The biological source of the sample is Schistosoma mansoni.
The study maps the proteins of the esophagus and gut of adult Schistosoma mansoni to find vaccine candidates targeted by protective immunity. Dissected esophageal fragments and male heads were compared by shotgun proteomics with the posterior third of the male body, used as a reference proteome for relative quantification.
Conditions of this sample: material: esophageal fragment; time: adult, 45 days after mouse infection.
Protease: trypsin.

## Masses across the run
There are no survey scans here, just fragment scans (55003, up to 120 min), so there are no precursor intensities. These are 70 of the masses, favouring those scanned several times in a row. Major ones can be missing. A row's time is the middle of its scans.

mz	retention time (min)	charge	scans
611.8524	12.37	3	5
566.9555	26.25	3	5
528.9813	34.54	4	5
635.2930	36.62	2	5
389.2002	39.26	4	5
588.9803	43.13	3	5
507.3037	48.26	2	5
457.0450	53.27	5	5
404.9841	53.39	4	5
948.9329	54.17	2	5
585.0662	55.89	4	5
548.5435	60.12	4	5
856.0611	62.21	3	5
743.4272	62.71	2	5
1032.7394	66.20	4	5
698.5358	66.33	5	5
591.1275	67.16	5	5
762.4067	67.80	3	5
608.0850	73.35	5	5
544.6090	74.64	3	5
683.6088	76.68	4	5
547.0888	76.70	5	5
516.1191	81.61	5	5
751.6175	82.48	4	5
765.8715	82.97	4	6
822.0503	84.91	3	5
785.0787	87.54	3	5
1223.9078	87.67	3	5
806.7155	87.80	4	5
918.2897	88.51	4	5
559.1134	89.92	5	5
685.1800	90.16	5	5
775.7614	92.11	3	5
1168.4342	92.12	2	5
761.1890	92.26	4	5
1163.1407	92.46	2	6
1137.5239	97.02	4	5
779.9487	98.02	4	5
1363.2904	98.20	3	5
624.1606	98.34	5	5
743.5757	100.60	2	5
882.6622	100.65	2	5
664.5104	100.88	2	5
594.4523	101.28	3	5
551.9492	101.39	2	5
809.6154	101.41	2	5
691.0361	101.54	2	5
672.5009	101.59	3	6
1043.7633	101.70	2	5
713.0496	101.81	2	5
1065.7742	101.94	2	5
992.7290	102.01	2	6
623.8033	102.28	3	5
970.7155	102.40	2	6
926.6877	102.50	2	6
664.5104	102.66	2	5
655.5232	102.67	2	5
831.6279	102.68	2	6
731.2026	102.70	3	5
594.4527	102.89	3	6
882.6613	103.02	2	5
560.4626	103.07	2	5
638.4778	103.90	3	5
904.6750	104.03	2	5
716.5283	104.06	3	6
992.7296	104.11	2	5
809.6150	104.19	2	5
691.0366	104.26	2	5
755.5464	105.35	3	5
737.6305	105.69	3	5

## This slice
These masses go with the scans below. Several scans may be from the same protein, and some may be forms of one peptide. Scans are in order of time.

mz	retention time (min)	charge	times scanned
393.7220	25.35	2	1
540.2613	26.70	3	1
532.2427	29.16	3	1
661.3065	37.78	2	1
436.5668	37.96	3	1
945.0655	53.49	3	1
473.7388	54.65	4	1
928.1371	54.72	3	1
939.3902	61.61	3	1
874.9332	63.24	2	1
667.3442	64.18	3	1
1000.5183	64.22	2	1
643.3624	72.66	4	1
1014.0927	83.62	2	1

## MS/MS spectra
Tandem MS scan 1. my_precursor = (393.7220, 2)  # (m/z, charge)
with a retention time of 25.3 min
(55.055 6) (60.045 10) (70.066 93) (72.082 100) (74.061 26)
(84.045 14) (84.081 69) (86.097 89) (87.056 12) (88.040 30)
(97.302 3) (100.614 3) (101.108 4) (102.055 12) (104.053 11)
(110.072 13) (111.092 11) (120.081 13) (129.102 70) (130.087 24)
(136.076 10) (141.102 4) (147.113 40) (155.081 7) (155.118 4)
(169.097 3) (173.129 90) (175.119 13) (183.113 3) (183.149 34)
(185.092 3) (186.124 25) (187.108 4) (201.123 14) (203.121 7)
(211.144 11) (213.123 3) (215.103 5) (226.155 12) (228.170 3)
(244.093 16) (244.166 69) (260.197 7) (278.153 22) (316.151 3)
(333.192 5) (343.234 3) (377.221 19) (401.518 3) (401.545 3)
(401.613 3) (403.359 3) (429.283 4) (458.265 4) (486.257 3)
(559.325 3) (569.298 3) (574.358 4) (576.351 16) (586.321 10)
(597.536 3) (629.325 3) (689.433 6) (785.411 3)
Annotation: 147.113 -> y1 +K, 244.166 -> y2 +P, 343.234 -> y3 +V, 586.321 -> y5 +DQ, 201.123 -> b2 +SL, 316.151 -> b3 +D, 129.102 -> y1-H2O, 130.087 -> y1-NH3, 226.155 -> y2-H2O, 569.298 -> y5-NH3, 183.113 -> b2-H2O, 60.045 -> a1, 173.129 -> a2, 244.093 -> internal DQ, 70.066 -> imm P, 72.082 -> imm V, 84.045 -> imm Q-NH3, 84.081 -> imm K-NH3, 86.097 -> imm L/I, 88.040 -> imm D, 101.108 -> imm K
Proposed peptides:
1) SLDQVPK (99%)

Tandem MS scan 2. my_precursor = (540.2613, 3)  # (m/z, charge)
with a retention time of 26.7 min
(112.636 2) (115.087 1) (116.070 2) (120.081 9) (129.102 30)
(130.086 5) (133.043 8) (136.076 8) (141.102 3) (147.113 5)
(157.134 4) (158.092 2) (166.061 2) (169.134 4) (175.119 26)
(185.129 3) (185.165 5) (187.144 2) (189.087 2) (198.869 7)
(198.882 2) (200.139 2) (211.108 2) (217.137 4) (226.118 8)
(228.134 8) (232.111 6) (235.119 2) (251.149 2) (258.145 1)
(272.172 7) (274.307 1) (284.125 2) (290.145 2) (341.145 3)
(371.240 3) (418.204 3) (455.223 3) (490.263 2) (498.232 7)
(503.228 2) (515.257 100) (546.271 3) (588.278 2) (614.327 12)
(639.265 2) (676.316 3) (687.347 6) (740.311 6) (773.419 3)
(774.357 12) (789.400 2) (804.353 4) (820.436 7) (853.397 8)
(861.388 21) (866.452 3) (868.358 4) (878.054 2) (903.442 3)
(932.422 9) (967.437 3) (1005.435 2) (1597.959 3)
Annotation: 175.119 -> y1 +R, 290.145 -> y2 +D, 418.204 -> y3 +Q, 515.257 -> y4 +P, 614.327 -> y5 +V, 774.357 -> y6 +C[+57.0215], 861.388 -> y7 +S, 932.422 -> y8 +A, 185.129 -> b2 +IA, 588.278 -> b5 +KDC[+57.0215], 687.347 -> b6 +V, 503.228 -> b9++ +ASC[+57.0215], 158.092 -> y1-NH3, 498.232 -> y4-NH3, 157.134 -> a2, 200.139 -> internal AK, 226.118 -> internal PQ, 258.145 -> internal VAS, 341.145 -> internal PQD, 133.043 -> imm C(cam)
Proposed peptides:
1) IAKDC[+57.0215]VASC[+57.0215]VPQDR (99%)

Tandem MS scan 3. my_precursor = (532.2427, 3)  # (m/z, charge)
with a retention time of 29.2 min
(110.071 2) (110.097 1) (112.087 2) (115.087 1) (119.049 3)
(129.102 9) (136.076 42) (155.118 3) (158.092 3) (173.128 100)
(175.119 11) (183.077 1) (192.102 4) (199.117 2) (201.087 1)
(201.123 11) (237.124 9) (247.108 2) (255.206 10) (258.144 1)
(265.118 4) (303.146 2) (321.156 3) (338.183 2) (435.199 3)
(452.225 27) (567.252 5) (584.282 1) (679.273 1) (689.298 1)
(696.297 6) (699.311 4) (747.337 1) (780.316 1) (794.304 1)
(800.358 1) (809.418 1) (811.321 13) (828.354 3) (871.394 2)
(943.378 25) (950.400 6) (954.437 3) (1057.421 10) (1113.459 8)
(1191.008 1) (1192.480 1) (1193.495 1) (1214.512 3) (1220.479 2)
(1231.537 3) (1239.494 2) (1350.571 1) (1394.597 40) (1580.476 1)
Annotation: 175.119 -> y1 +R, 338.183 -> y2 +Y, 452.225 -> y3 +N, 567.252 -> y4 +D, 696.297 -> y5 +E, 811.321 -> y6 +D, 1231.537 -> y9 +TYR, 1394.597 -> y10 +Y, 747.337 -> y11++ +V, 201.123 -> b2 +TV, 158.092 -> y1-NH3, 321.156 -> y2-NH3, 435.199 -> y3-NH3, 679.273 -> y5-NH3, 950.400 -> y7-NH3, 1113.459 -> y8-NH3, 1214.512 -> y9-NH3, 173.128 -> a2, 237.124 -> internal YT-CO, 247.108 -> internal YT-H2O, 265.118 -> internal YT, 584.282 -> internal YTYR, 112.087 -> imm R-NH3, 136.076 -> imm Y
Proposed peptides:
1) TVYTYRDEDNYR (99%)

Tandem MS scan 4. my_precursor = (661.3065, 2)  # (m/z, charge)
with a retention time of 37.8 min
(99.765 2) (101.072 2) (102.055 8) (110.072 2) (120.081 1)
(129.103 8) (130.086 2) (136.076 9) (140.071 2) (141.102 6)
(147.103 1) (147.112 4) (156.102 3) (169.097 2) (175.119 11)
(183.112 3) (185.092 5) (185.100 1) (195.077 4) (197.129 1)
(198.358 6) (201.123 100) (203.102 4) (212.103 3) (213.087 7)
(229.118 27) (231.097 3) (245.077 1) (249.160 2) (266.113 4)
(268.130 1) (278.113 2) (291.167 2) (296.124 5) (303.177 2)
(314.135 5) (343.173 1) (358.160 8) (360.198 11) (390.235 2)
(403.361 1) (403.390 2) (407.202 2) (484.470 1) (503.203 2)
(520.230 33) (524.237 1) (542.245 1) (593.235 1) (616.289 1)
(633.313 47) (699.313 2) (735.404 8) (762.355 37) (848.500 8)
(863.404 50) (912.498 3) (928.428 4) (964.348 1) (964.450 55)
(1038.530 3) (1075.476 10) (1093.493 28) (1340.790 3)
Annotation: 175.119 -> y1 +R, 303.177 -> y3 +GA, 360.198 -> y4 +G, 520.230 -> y5 +C[+57.0215], 633.313 -> y6 +L, 762.355 -> y7 +E, 863.404 -> y8 +T, 964.450 -> y9 +T, 1093.493 -> y10 +E, 229.118 -> b2 +DI, 358.160 -> b3 +E, 343.173 -> y4-NH3, 503.203 -> y5-NH3, 616.289 -> y6-NH3, 1075.476 -> y10-H2O, 542.245 -> b5-H2O, 201.123 -> a2, 185.092 -> internal TT-H2O, 203.102 -> internal TT, 213.087 -> internal ET-H2O, 231.097 -> internal ET, 102.055 -> imm E
Proposed peptides:
1) DIETTELC[+57.0215]GGAR (99%)

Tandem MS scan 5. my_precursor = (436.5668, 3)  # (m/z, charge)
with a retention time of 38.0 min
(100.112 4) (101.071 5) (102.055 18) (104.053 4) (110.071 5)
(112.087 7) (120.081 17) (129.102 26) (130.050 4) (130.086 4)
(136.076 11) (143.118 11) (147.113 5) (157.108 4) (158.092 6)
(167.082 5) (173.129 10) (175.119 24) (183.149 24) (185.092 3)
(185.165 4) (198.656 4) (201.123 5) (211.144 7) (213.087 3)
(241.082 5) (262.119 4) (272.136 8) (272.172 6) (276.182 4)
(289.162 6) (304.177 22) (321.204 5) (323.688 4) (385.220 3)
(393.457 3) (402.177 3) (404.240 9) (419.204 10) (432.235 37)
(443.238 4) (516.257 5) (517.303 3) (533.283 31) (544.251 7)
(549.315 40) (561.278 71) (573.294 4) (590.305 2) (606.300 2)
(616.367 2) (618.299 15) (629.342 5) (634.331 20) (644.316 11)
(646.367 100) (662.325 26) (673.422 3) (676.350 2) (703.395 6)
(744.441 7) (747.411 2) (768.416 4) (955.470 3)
Annotation: 147.113 -> y1 +K, 549.315 -> y5, 646.367 -> y6 +P, 323.688 -> y6++, 201.123 -> b2 +LS, 662.325 -> b7, 129.102 -> y1-H2O, 130.086 -> y1-NH3, 629.342 -> y6-NH3, 644.316 -> b7-H2O, 173.129 -> a2, 104.053 -> imm M
Proposed peptides:
1) LSGVSSMPTTSIK (25%)

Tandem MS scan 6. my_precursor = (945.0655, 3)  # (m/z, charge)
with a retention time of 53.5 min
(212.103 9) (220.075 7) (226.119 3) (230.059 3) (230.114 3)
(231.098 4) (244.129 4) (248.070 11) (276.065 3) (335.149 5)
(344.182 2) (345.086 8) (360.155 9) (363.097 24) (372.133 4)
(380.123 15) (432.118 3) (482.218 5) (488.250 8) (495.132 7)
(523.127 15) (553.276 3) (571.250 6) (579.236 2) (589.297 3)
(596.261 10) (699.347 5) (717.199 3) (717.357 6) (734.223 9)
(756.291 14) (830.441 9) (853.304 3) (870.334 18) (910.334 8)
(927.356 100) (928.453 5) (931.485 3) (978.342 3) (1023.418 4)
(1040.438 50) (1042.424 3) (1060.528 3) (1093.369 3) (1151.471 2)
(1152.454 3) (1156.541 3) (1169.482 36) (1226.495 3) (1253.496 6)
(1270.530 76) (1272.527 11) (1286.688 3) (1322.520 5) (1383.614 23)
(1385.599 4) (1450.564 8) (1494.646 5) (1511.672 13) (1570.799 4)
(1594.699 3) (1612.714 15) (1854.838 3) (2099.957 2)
Annotation: 335.149 -> y2 +C[+57.0215]R, 482.218 -> y3 +F, 596.261 -> y4 +N, 756.291 -> y5 +C[+57.0215], 870.334 -> y6 +N, 927.356 -> y7 +G, 1040.438 -> y8 +L, 1169.482 -> y9 +E, 1270.530 -> y10 +T, 1383.614 -> y11 +I, 1511.672 -> y12 +Q, 1612.714 -> y13 +T, 2099.957 -> y17, 248.070 -> b2 +C[+57.0215]S, 363.097 -> b3 +D, 523.127 -> b4 +C[+57.0215], 734.223 -> b6 +PN, 978.342 -> b8 +PF, 1093.369 -> b9 +D, 1322.520 -> b11 +KT, 1450.564 -> b12 +Q, 579.236 -> y4-NH3, 853.304 -> y6-NH3, 910.334 -> y7-NH3, 1023.418 -> y8-NH3, 1151.471 -> y9-H2O, 1152.454 -> y9-NH3, 1253.496 -> y10-NH3, 1494.646 -> y12-NH3, 1594.699 -> y13-H2O, 230.059 -> b2-H2O, 345.086 -> b3-H2O, 717.199 -> b6-NH3, 220.075 -> a2, 495.132 -> a4, 212.103 -> internal PN, 230.114 -> internal TQ, 231.098 -> internal TE, 244.129 -> internal DK, 276.065 -> internal DC[+57.0215], 344.182 -> internal ITE, 360.155 -> internal PFD, 372.133 -> internal C[+57.0215]PN, 488.250 -> internal PFDK, 571.250 -> internal PNPFD, 589.297 -> internal PFDKT, 699.347 -> internal PNPFDK, 717.357 -> internal PFDKTQ
Proposed peptides:
1) C[+57.0215]SDC[+57.0215]PNPFDKTQITELGNC[+57.0215]NFC[+57.0215]R (99%)

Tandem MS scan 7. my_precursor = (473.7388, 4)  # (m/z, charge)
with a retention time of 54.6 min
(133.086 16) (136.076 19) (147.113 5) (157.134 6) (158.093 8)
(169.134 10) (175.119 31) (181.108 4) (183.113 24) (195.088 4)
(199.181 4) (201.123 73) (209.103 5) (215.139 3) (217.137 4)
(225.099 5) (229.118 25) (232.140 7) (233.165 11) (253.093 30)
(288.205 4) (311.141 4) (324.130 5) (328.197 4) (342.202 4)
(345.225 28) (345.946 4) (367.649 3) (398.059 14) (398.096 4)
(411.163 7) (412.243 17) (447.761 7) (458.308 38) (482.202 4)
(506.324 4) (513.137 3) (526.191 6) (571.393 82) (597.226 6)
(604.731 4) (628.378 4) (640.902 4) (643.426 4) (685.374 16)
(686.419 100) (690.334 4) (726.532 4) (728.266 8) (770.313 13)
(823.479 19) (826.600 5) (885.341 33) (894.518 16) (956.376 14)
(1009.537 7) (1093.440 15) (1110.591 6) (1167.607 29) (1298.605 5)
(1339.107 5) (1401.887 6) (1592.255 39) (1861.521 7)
Annotation: 175.119 -> y1 +R, 232.140 -> y2 +G, 345.225 -> y3 +L, 458.308 -> y4 +L, 571.393 -> y5 +L, 686.419 -> y6 +D, 823.479 -> y7 +H, 412.243 -> y7++, 894.518 -> y8 +A, 447.761 -> y8++, 1009.537 -> y9 +D, 1110.591 -> y10 +T, 1167.607 -> y11 +G, 229.118 -> b2 +LD, 342.202 -> b3 +L, 158.093 -> y1-NH3, 328.197 -> y3-NH3, 201.123 -> a2, 181.108 -> internal AH-CO, 195.088 -> internal HG, 209.103 -> internal AH, 225.099 -> internal DH-CO, 253.093 -> internal DH, 324.130 -> internal DAH, 411.163 -> internal DHGT
Proposed peptides:
1) LDLMDHGTDAHDLLLGR (99%)

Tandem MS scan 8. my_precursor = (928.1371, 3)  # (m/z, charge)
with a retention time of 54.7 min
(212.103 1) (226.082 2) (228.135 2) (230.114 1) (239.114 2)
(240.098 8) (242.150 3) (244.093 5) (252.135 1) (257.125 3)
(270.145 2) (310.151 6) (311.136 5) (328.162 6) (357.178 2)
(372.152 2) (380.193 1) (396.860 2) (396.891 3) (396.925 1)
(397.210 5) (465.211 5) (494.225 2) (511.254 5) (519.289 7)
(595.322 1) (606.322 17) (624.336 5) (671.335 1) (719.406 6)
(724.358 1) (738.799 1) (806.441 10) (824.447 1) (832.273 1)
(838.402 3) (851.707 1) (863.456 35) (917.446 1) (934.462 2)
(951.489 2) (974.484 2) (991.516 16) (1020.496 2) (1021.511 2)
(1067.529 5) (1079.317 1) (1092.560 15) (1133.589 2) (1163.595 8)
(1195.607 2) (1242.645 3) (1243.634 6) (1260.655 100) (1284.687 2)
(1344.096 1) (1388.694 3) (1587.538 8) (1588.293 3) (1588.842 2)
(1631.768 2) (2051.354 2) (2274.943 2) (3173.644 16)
Annotation: 519.289 -> y5, 606.322 -> y6 +S, 719.406 -> y7 +I, 806.441 -> y8 +S, 863.456 -> y9 +G, 991.516 -> y10 +Q, 1092.560 -> y11 +T, 1163.595 -> y12 +A, 1260.655 -> y13 +P, 1388.694 -> y14 +Q, 257.125 -> b2 +QQ, 328.162 -> b3 +A, 595.322 -> b6 +PGL, 724.358 -> b7 +E, 838.402 -> b8 +N, 951.489 -> b9 +L, 974.484 -> y10-NH3, 1242.645 -> y13-H2O, 1243.634 -> y13-NH3, 239.114 -> b2-H2O, 240.098 -> b2-NH3, 310.151 -> b3-H2O, 311.136 -> b3-NH3, 465.211 -> b5-NH3, 934.462 -> b9-NH3, 1020.496 -> b10-H2O, 1133.589 -> b11-H2O, 212.103 -> internal TQ-H2O, 226.082 -> internal EN-H2O, 228.135 -> internal NL, 230.114 -> internal TQ, 244.093 -> internal EN, 252.135 -> internal PAT-H2O, 270.145 -> internal PAT, 357.178 -> internal LEN, 372.152 -> internal NEQ, 397.210 -> internal PGLE, 511.254 -> internal PGLEN, 624.336 -> internal PGLENL
Proposed peptides:
1) QQAPGLENLSLNEQPATQGSISGSSLR (99%)

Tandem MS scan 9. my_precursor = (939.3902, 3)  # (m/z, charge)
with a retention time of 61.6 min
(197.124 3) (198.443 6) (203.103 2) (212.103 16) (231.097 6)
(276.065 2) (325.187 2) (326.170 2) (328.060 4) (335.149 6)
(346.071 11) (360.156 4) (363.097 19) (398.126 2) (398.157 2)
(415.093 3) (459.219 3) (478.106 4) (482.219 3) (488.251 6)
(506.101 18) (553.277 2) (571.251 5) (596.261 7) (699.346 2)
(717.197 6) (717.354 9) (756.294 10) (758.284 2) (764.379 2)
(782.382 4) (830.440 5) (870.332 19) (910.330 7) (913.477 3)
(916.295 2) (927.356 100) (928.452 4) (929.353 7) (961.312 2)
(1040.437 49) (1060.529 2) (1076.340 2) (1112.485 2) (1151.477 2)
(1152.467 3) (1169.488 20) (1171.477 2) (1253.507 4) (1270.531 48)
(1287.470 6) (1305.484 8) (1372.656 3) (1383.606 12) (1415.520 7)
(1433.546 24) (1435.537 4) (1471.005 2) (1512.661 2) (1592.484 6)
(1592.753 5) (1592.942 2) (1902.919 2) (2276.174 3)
Against scan 6, the neutral mass is about 17.03 Da lighter. Shared peaks include scan 6's y4, y5, y6, y7, y8, y9, y10 and y11. Moved by the same mass: that scan's b3 to 346.071, b4 to 506.101, b6 to 717.197, b8 to 961.312, b9 to 1076.340.
Annotation: 335.149 -> y2 +C[+57.0215]R, 482.219 -> y3 +F, 596.261 -> y4 +N, 756.294 -> y5 +C[+57.0215], 870.332 -> y6 +N, 927.356 -> y7 +G, 1040.437 -> y8 +L, 1169.488 -> y9 +E, 1270.531 -> y10 +T, 1383.606 -> y11 +I, 346.071 -> b3 +C[+39.9949]SD, 506.101 -> b4 +C[+57.0215], 717.197 -> b6 +PN, 961.312 -> b8 +PF, 1076.340 -> b9 +D, 1305.484 -> b11 +KT, 1433.546 -> b12 +Q, 910.330 -> y7-NH3, 1151.477 -> y9-H2O, 1152.467 -> y9-NH3, 1253.507 -> y10-NH3, 328.060 -> b3-H2O, 1287.470 -> b11-H2O, 1415.520 -> b12-H2O, 478.106 -> a4, 203.103 -> internal TE-CO, 212.103 -> internal PN, 231.097 -> internal TE, 276.065 -> internal DC[+57.0215], 360.156 -> internal PFD, 363.097 -> internal SDC[+57.0215], 488.251 -> internal PFDK, 571.251 -> internal PNPFD, 699.346 -> internal PNPFDK, 717.354 -> internal PFDKTQ
Proposed peptides:
1) C[+39.9949]SDC[+57.0215]PNPFDKTQITELGNC[+57.0215]NFC[+57.0215]R (70%)

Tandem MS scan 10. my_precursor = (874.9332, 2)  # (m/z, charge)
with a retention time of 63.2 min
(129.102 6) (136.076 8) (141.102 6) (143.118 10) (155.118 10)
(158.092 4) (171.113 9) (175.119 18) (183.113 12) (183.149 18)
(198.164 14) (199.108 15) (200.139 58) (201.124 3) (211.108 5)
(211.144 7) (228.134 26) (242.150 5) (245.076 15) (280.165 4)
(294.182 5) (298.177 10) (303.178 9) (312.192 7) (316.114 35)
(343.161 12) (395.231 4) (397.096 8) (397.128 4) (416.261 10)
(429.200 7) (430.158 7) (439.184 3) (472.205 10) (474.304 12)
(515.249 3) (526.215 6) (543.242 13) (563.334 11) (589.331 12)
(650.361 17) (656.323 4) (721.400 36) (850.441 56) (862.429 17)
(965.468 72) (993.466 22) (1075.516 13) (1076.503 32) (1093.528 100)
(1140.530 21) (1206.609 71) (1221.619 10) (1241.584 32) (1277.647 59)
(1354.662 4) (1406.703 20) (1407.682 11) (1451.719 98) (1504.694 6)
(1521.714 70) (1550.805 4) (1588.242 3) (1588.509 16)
Annotation: 175.119 -> y1 +R, 303.178 -> y2 +Q, 416.261 -> y3 +L, 563.334 -> y4 +F, 650.361 -> y5 +S, 721.400 -> y6 +A, 850.441 -> y7 +E, 965.468 -> y8 +D, 1093.528 -> y9 +Q, 1206.609 -> y10 +L, 1277.647 -> y11 +A, 1406.703 -> y12 +E, 1521.714 -> y13 +D, 228.134 -> b2 +NI, 343.161 -> b3 +D, 472.205 -> b4 +E, 543.242 -> b5 +A, 656.323 -> b6 +L, 158.092 -> y1-NH3, 1075.516 -> y9-H2O, 1076.503 -> y9-NH3, 1504.694 -> y13-NH3, 211.108 -> b2-NH3, 526.215 -> b5-NH3, 200.139 -> a2, 515.249 -> a5, 242.150 -> internal LQ, 245.076 -> internal DE, 316.114 -> internal DEA, 429.200 -> internal IDEA
Proposed peptides:
1) NIDEALQDEASFLQR (90%)
Probable second peptide in the scan: TPVPITFMGTDDSIVR (2+), giving 199.108 -> b2, 298.177 -> b3, 395.231 -> b4, 474.304 -> y4, 589.331 -> y5, 862.429 -> y8, 993.466 -> y9, 1140.530 -> y10, 1241.584 -> y11, 1354.662 -> y12, 1451.719 -> y13

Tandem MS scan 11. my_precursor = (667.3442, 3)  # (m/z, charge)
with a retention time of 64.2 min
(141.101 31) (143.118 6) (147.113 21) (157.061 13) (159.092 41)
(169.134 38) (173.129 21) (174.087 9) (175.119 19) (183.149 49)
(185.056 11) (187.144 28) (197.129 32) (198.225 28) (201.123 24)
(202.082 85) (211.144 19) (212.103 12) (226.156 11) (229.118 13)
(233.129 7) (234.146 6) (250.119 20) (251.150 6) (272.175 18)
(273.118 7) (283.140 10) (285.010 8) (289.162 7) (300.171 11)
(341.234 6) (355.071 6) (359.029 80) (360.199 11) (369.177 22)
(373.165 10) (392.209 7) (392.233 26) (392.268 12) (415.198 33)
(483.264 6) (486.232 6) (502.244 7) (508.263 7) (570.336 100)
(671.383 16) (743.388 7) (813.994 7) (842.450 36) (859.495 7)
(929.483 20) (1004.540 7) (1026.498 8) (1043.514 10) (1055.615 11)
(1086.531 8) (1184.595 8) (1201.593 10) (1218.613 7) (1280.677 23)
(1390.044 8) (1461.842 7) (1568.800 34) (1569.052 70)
Annotation: 175.119 -> y1 +R, 289.162 -> y2 +N, 360.199 -> y3 +A, 570.336 -> y5 +PL, 671.383 -> y6 +T, 842.450 -> y8 +GN, 929.483 -> y9 +S, 1043.514 -> y10 +N, 1201.593 -> y12 +SA, 300.171 -> b2 +LW, 415.198 -> b3 +D, 1026.498 -> y10-NH3, 1568.800 -> y16-NH3, 272.175 -> a2, 273.118 -> internal SAN, 486.232 -> internal WDLA, 159.092 -> imm W
Proposed peptides:
1) LWDLASISANSGNTPLANR (99%)

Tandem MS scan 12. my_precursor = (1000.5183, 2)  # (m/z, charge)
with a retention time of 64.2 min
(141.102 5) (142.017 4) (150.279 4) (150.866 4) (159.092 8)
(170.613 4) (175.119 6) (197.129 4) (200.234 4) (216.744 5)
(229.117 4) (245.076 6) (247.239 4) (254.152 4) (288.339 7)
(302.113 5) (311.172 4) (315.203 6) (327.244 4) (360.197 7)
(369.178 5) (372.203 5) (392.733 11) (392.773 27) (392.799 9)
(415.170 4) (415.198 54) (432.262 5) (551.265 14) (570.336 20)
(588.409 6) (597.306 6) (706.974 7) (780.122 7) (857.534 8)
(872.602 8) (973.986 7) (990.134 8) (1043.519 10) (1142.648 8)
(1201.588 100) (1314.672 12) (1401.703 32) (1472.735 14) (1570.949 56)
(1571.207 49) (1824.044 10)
The same neutral mass as scan 11, in a different charge state and at about the same time. The peaks in common include scan 11's b3, y1, y3, y5, y10 and y12.
Annotation: 175.119 -> y1 +R, 360.197 -> y3 +AN, 570.336 -> y5 +PL, 1043.519 -> y10, 1201.588 -> y12 +SA, 1314.672 -> y13 +I, 1401.703 -> y14 +S, 1472.735 -> y15 +A, 415.198 -> b3 +LWD, 229.117 -> internal DL, 302.113 -> internal WD, 159.092 -> imm W
Proposed peptides:
1) LWDLASISANSGNTPLANR (98%)

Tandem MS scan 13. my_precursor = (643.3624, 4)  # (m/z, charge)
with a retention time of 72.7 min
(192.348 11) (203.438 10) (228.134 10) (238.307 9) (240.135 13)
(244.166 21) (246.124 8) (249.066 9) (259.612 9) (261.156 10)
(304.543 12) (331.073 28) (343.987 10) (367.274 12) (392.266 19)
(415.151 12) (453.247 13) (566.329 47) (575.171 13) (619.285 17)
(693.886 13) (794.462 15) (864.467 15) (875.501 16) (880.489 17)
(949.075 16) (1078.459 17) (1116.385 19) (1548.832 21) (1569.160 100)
Annotation: 244.166 -> y2 +PK, 875.501 -> y7, 453.247 -> b4, 566.329 -> b5 +L, 880.489 -> b8 +INS, 693.886 -> y12-NH3++
Proposed peptides:
1) LPNQLINSLSSTLQSVFNKKNPK (60%)

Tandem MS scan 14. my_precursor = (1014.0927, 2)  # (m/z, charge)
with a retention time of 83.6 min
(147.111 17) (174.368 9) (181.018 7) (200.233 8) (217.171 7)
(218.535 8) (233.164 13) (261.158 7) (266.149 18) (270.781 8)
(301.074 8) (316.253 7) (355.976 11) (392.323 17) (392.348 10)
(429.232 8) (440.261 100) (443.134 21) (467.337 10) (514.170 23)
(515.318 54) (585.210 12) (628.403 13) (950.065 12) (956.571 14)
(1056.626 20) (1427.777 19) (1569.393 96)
Annotation: 147.111 -> y1 +K, 515.318 -> y5, 628.403 -> y6 +L, 1056.626 -> y10, 261.158 -> b2 +IF, 233.164 -> a2, 429.232 -> internal TLVD
Proposed peptides:
1) IFSPSVLNLTLVDLPGITK (90%)

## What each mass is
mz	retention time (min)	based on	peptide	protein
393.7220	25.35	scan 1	SLDQVPK	TBC1 domain family member 23 (A0A3Q0KTG0)
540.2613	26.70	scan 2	IAKDC[+57.0215]VASC[+57.0215]VPQDR	DIF_5 (B8Y6H3)
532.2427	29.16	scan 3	TVYTYRDEDNYR	DIF_5 (B8Y6H3)
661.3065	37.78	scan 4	DIETTELC[+57.0215]GGAR	dynamin GTPase (G4V9Q0)
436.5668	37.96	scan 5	LSGVSSMPTTSIK (only a guess)	TBC1 domain family member 23 (A0A3Q0KTG0), if the peptide is right
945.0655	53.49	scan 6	C[+57.0215]SDC[+57.0215]PNPFDKTQITELGNC[+57.0215]NFC[+57.0215]R	DIF_5 (B8Y6H3)
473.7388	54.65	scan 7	LDLMDHGTDAHDLLLGR	dynamin GTPase (G4V9Q0)
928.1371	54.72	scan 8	QQAPGLENLSLNEQPATQGSISGSSLR	dynamin GTPase (G4V9Q0)
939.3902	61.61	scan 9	C[+39.9949]SDC[+57.0215]PNPFDKTQITELGNC[+57.0215]NFC[+57.0215]R (uncertain)	DIF_5 (B8Y6H3), if the peptide is right
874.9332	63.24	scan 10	NIDEALQDEASFLQR	dynamin GTPase (G4V9Q0)
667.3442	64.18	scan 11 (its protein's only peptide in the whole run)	LWDLASISANSGNTPLANR	Groucho-related (A0A3Q0KRU4) (rests on one peptide)
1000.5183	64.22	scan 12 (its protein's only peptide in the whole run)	LWDLASISANSGNTPLANR	Groucho-related (A0A3Q0KRU4) (rests on one peptide)
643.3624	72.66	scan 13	LPNQLINSLSSTLQSVFNKKNPK (uncertain)	TBC1 domain family member 23 (A0A3Q0KTG0), if the peptide is right
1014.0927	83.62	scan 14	IFSPSVLNLTLVDLPGITK	dynamin GTPase (G4V9Q0)

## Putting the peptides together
- Scans 2, 3 and 6: 3 peptides of DIF_5 (B8Y6H3). These scans cover residues 30-78 of its 124 residues. Scan 9 may belong here too.
- Scans 4, 7, 8, 10 and 14: 5 peptides of dynamin GTPase (G4V9Q0). These scans cover residues 132-150, 215-231, 255-269, 352-363 and 506-532 of its 689 residues.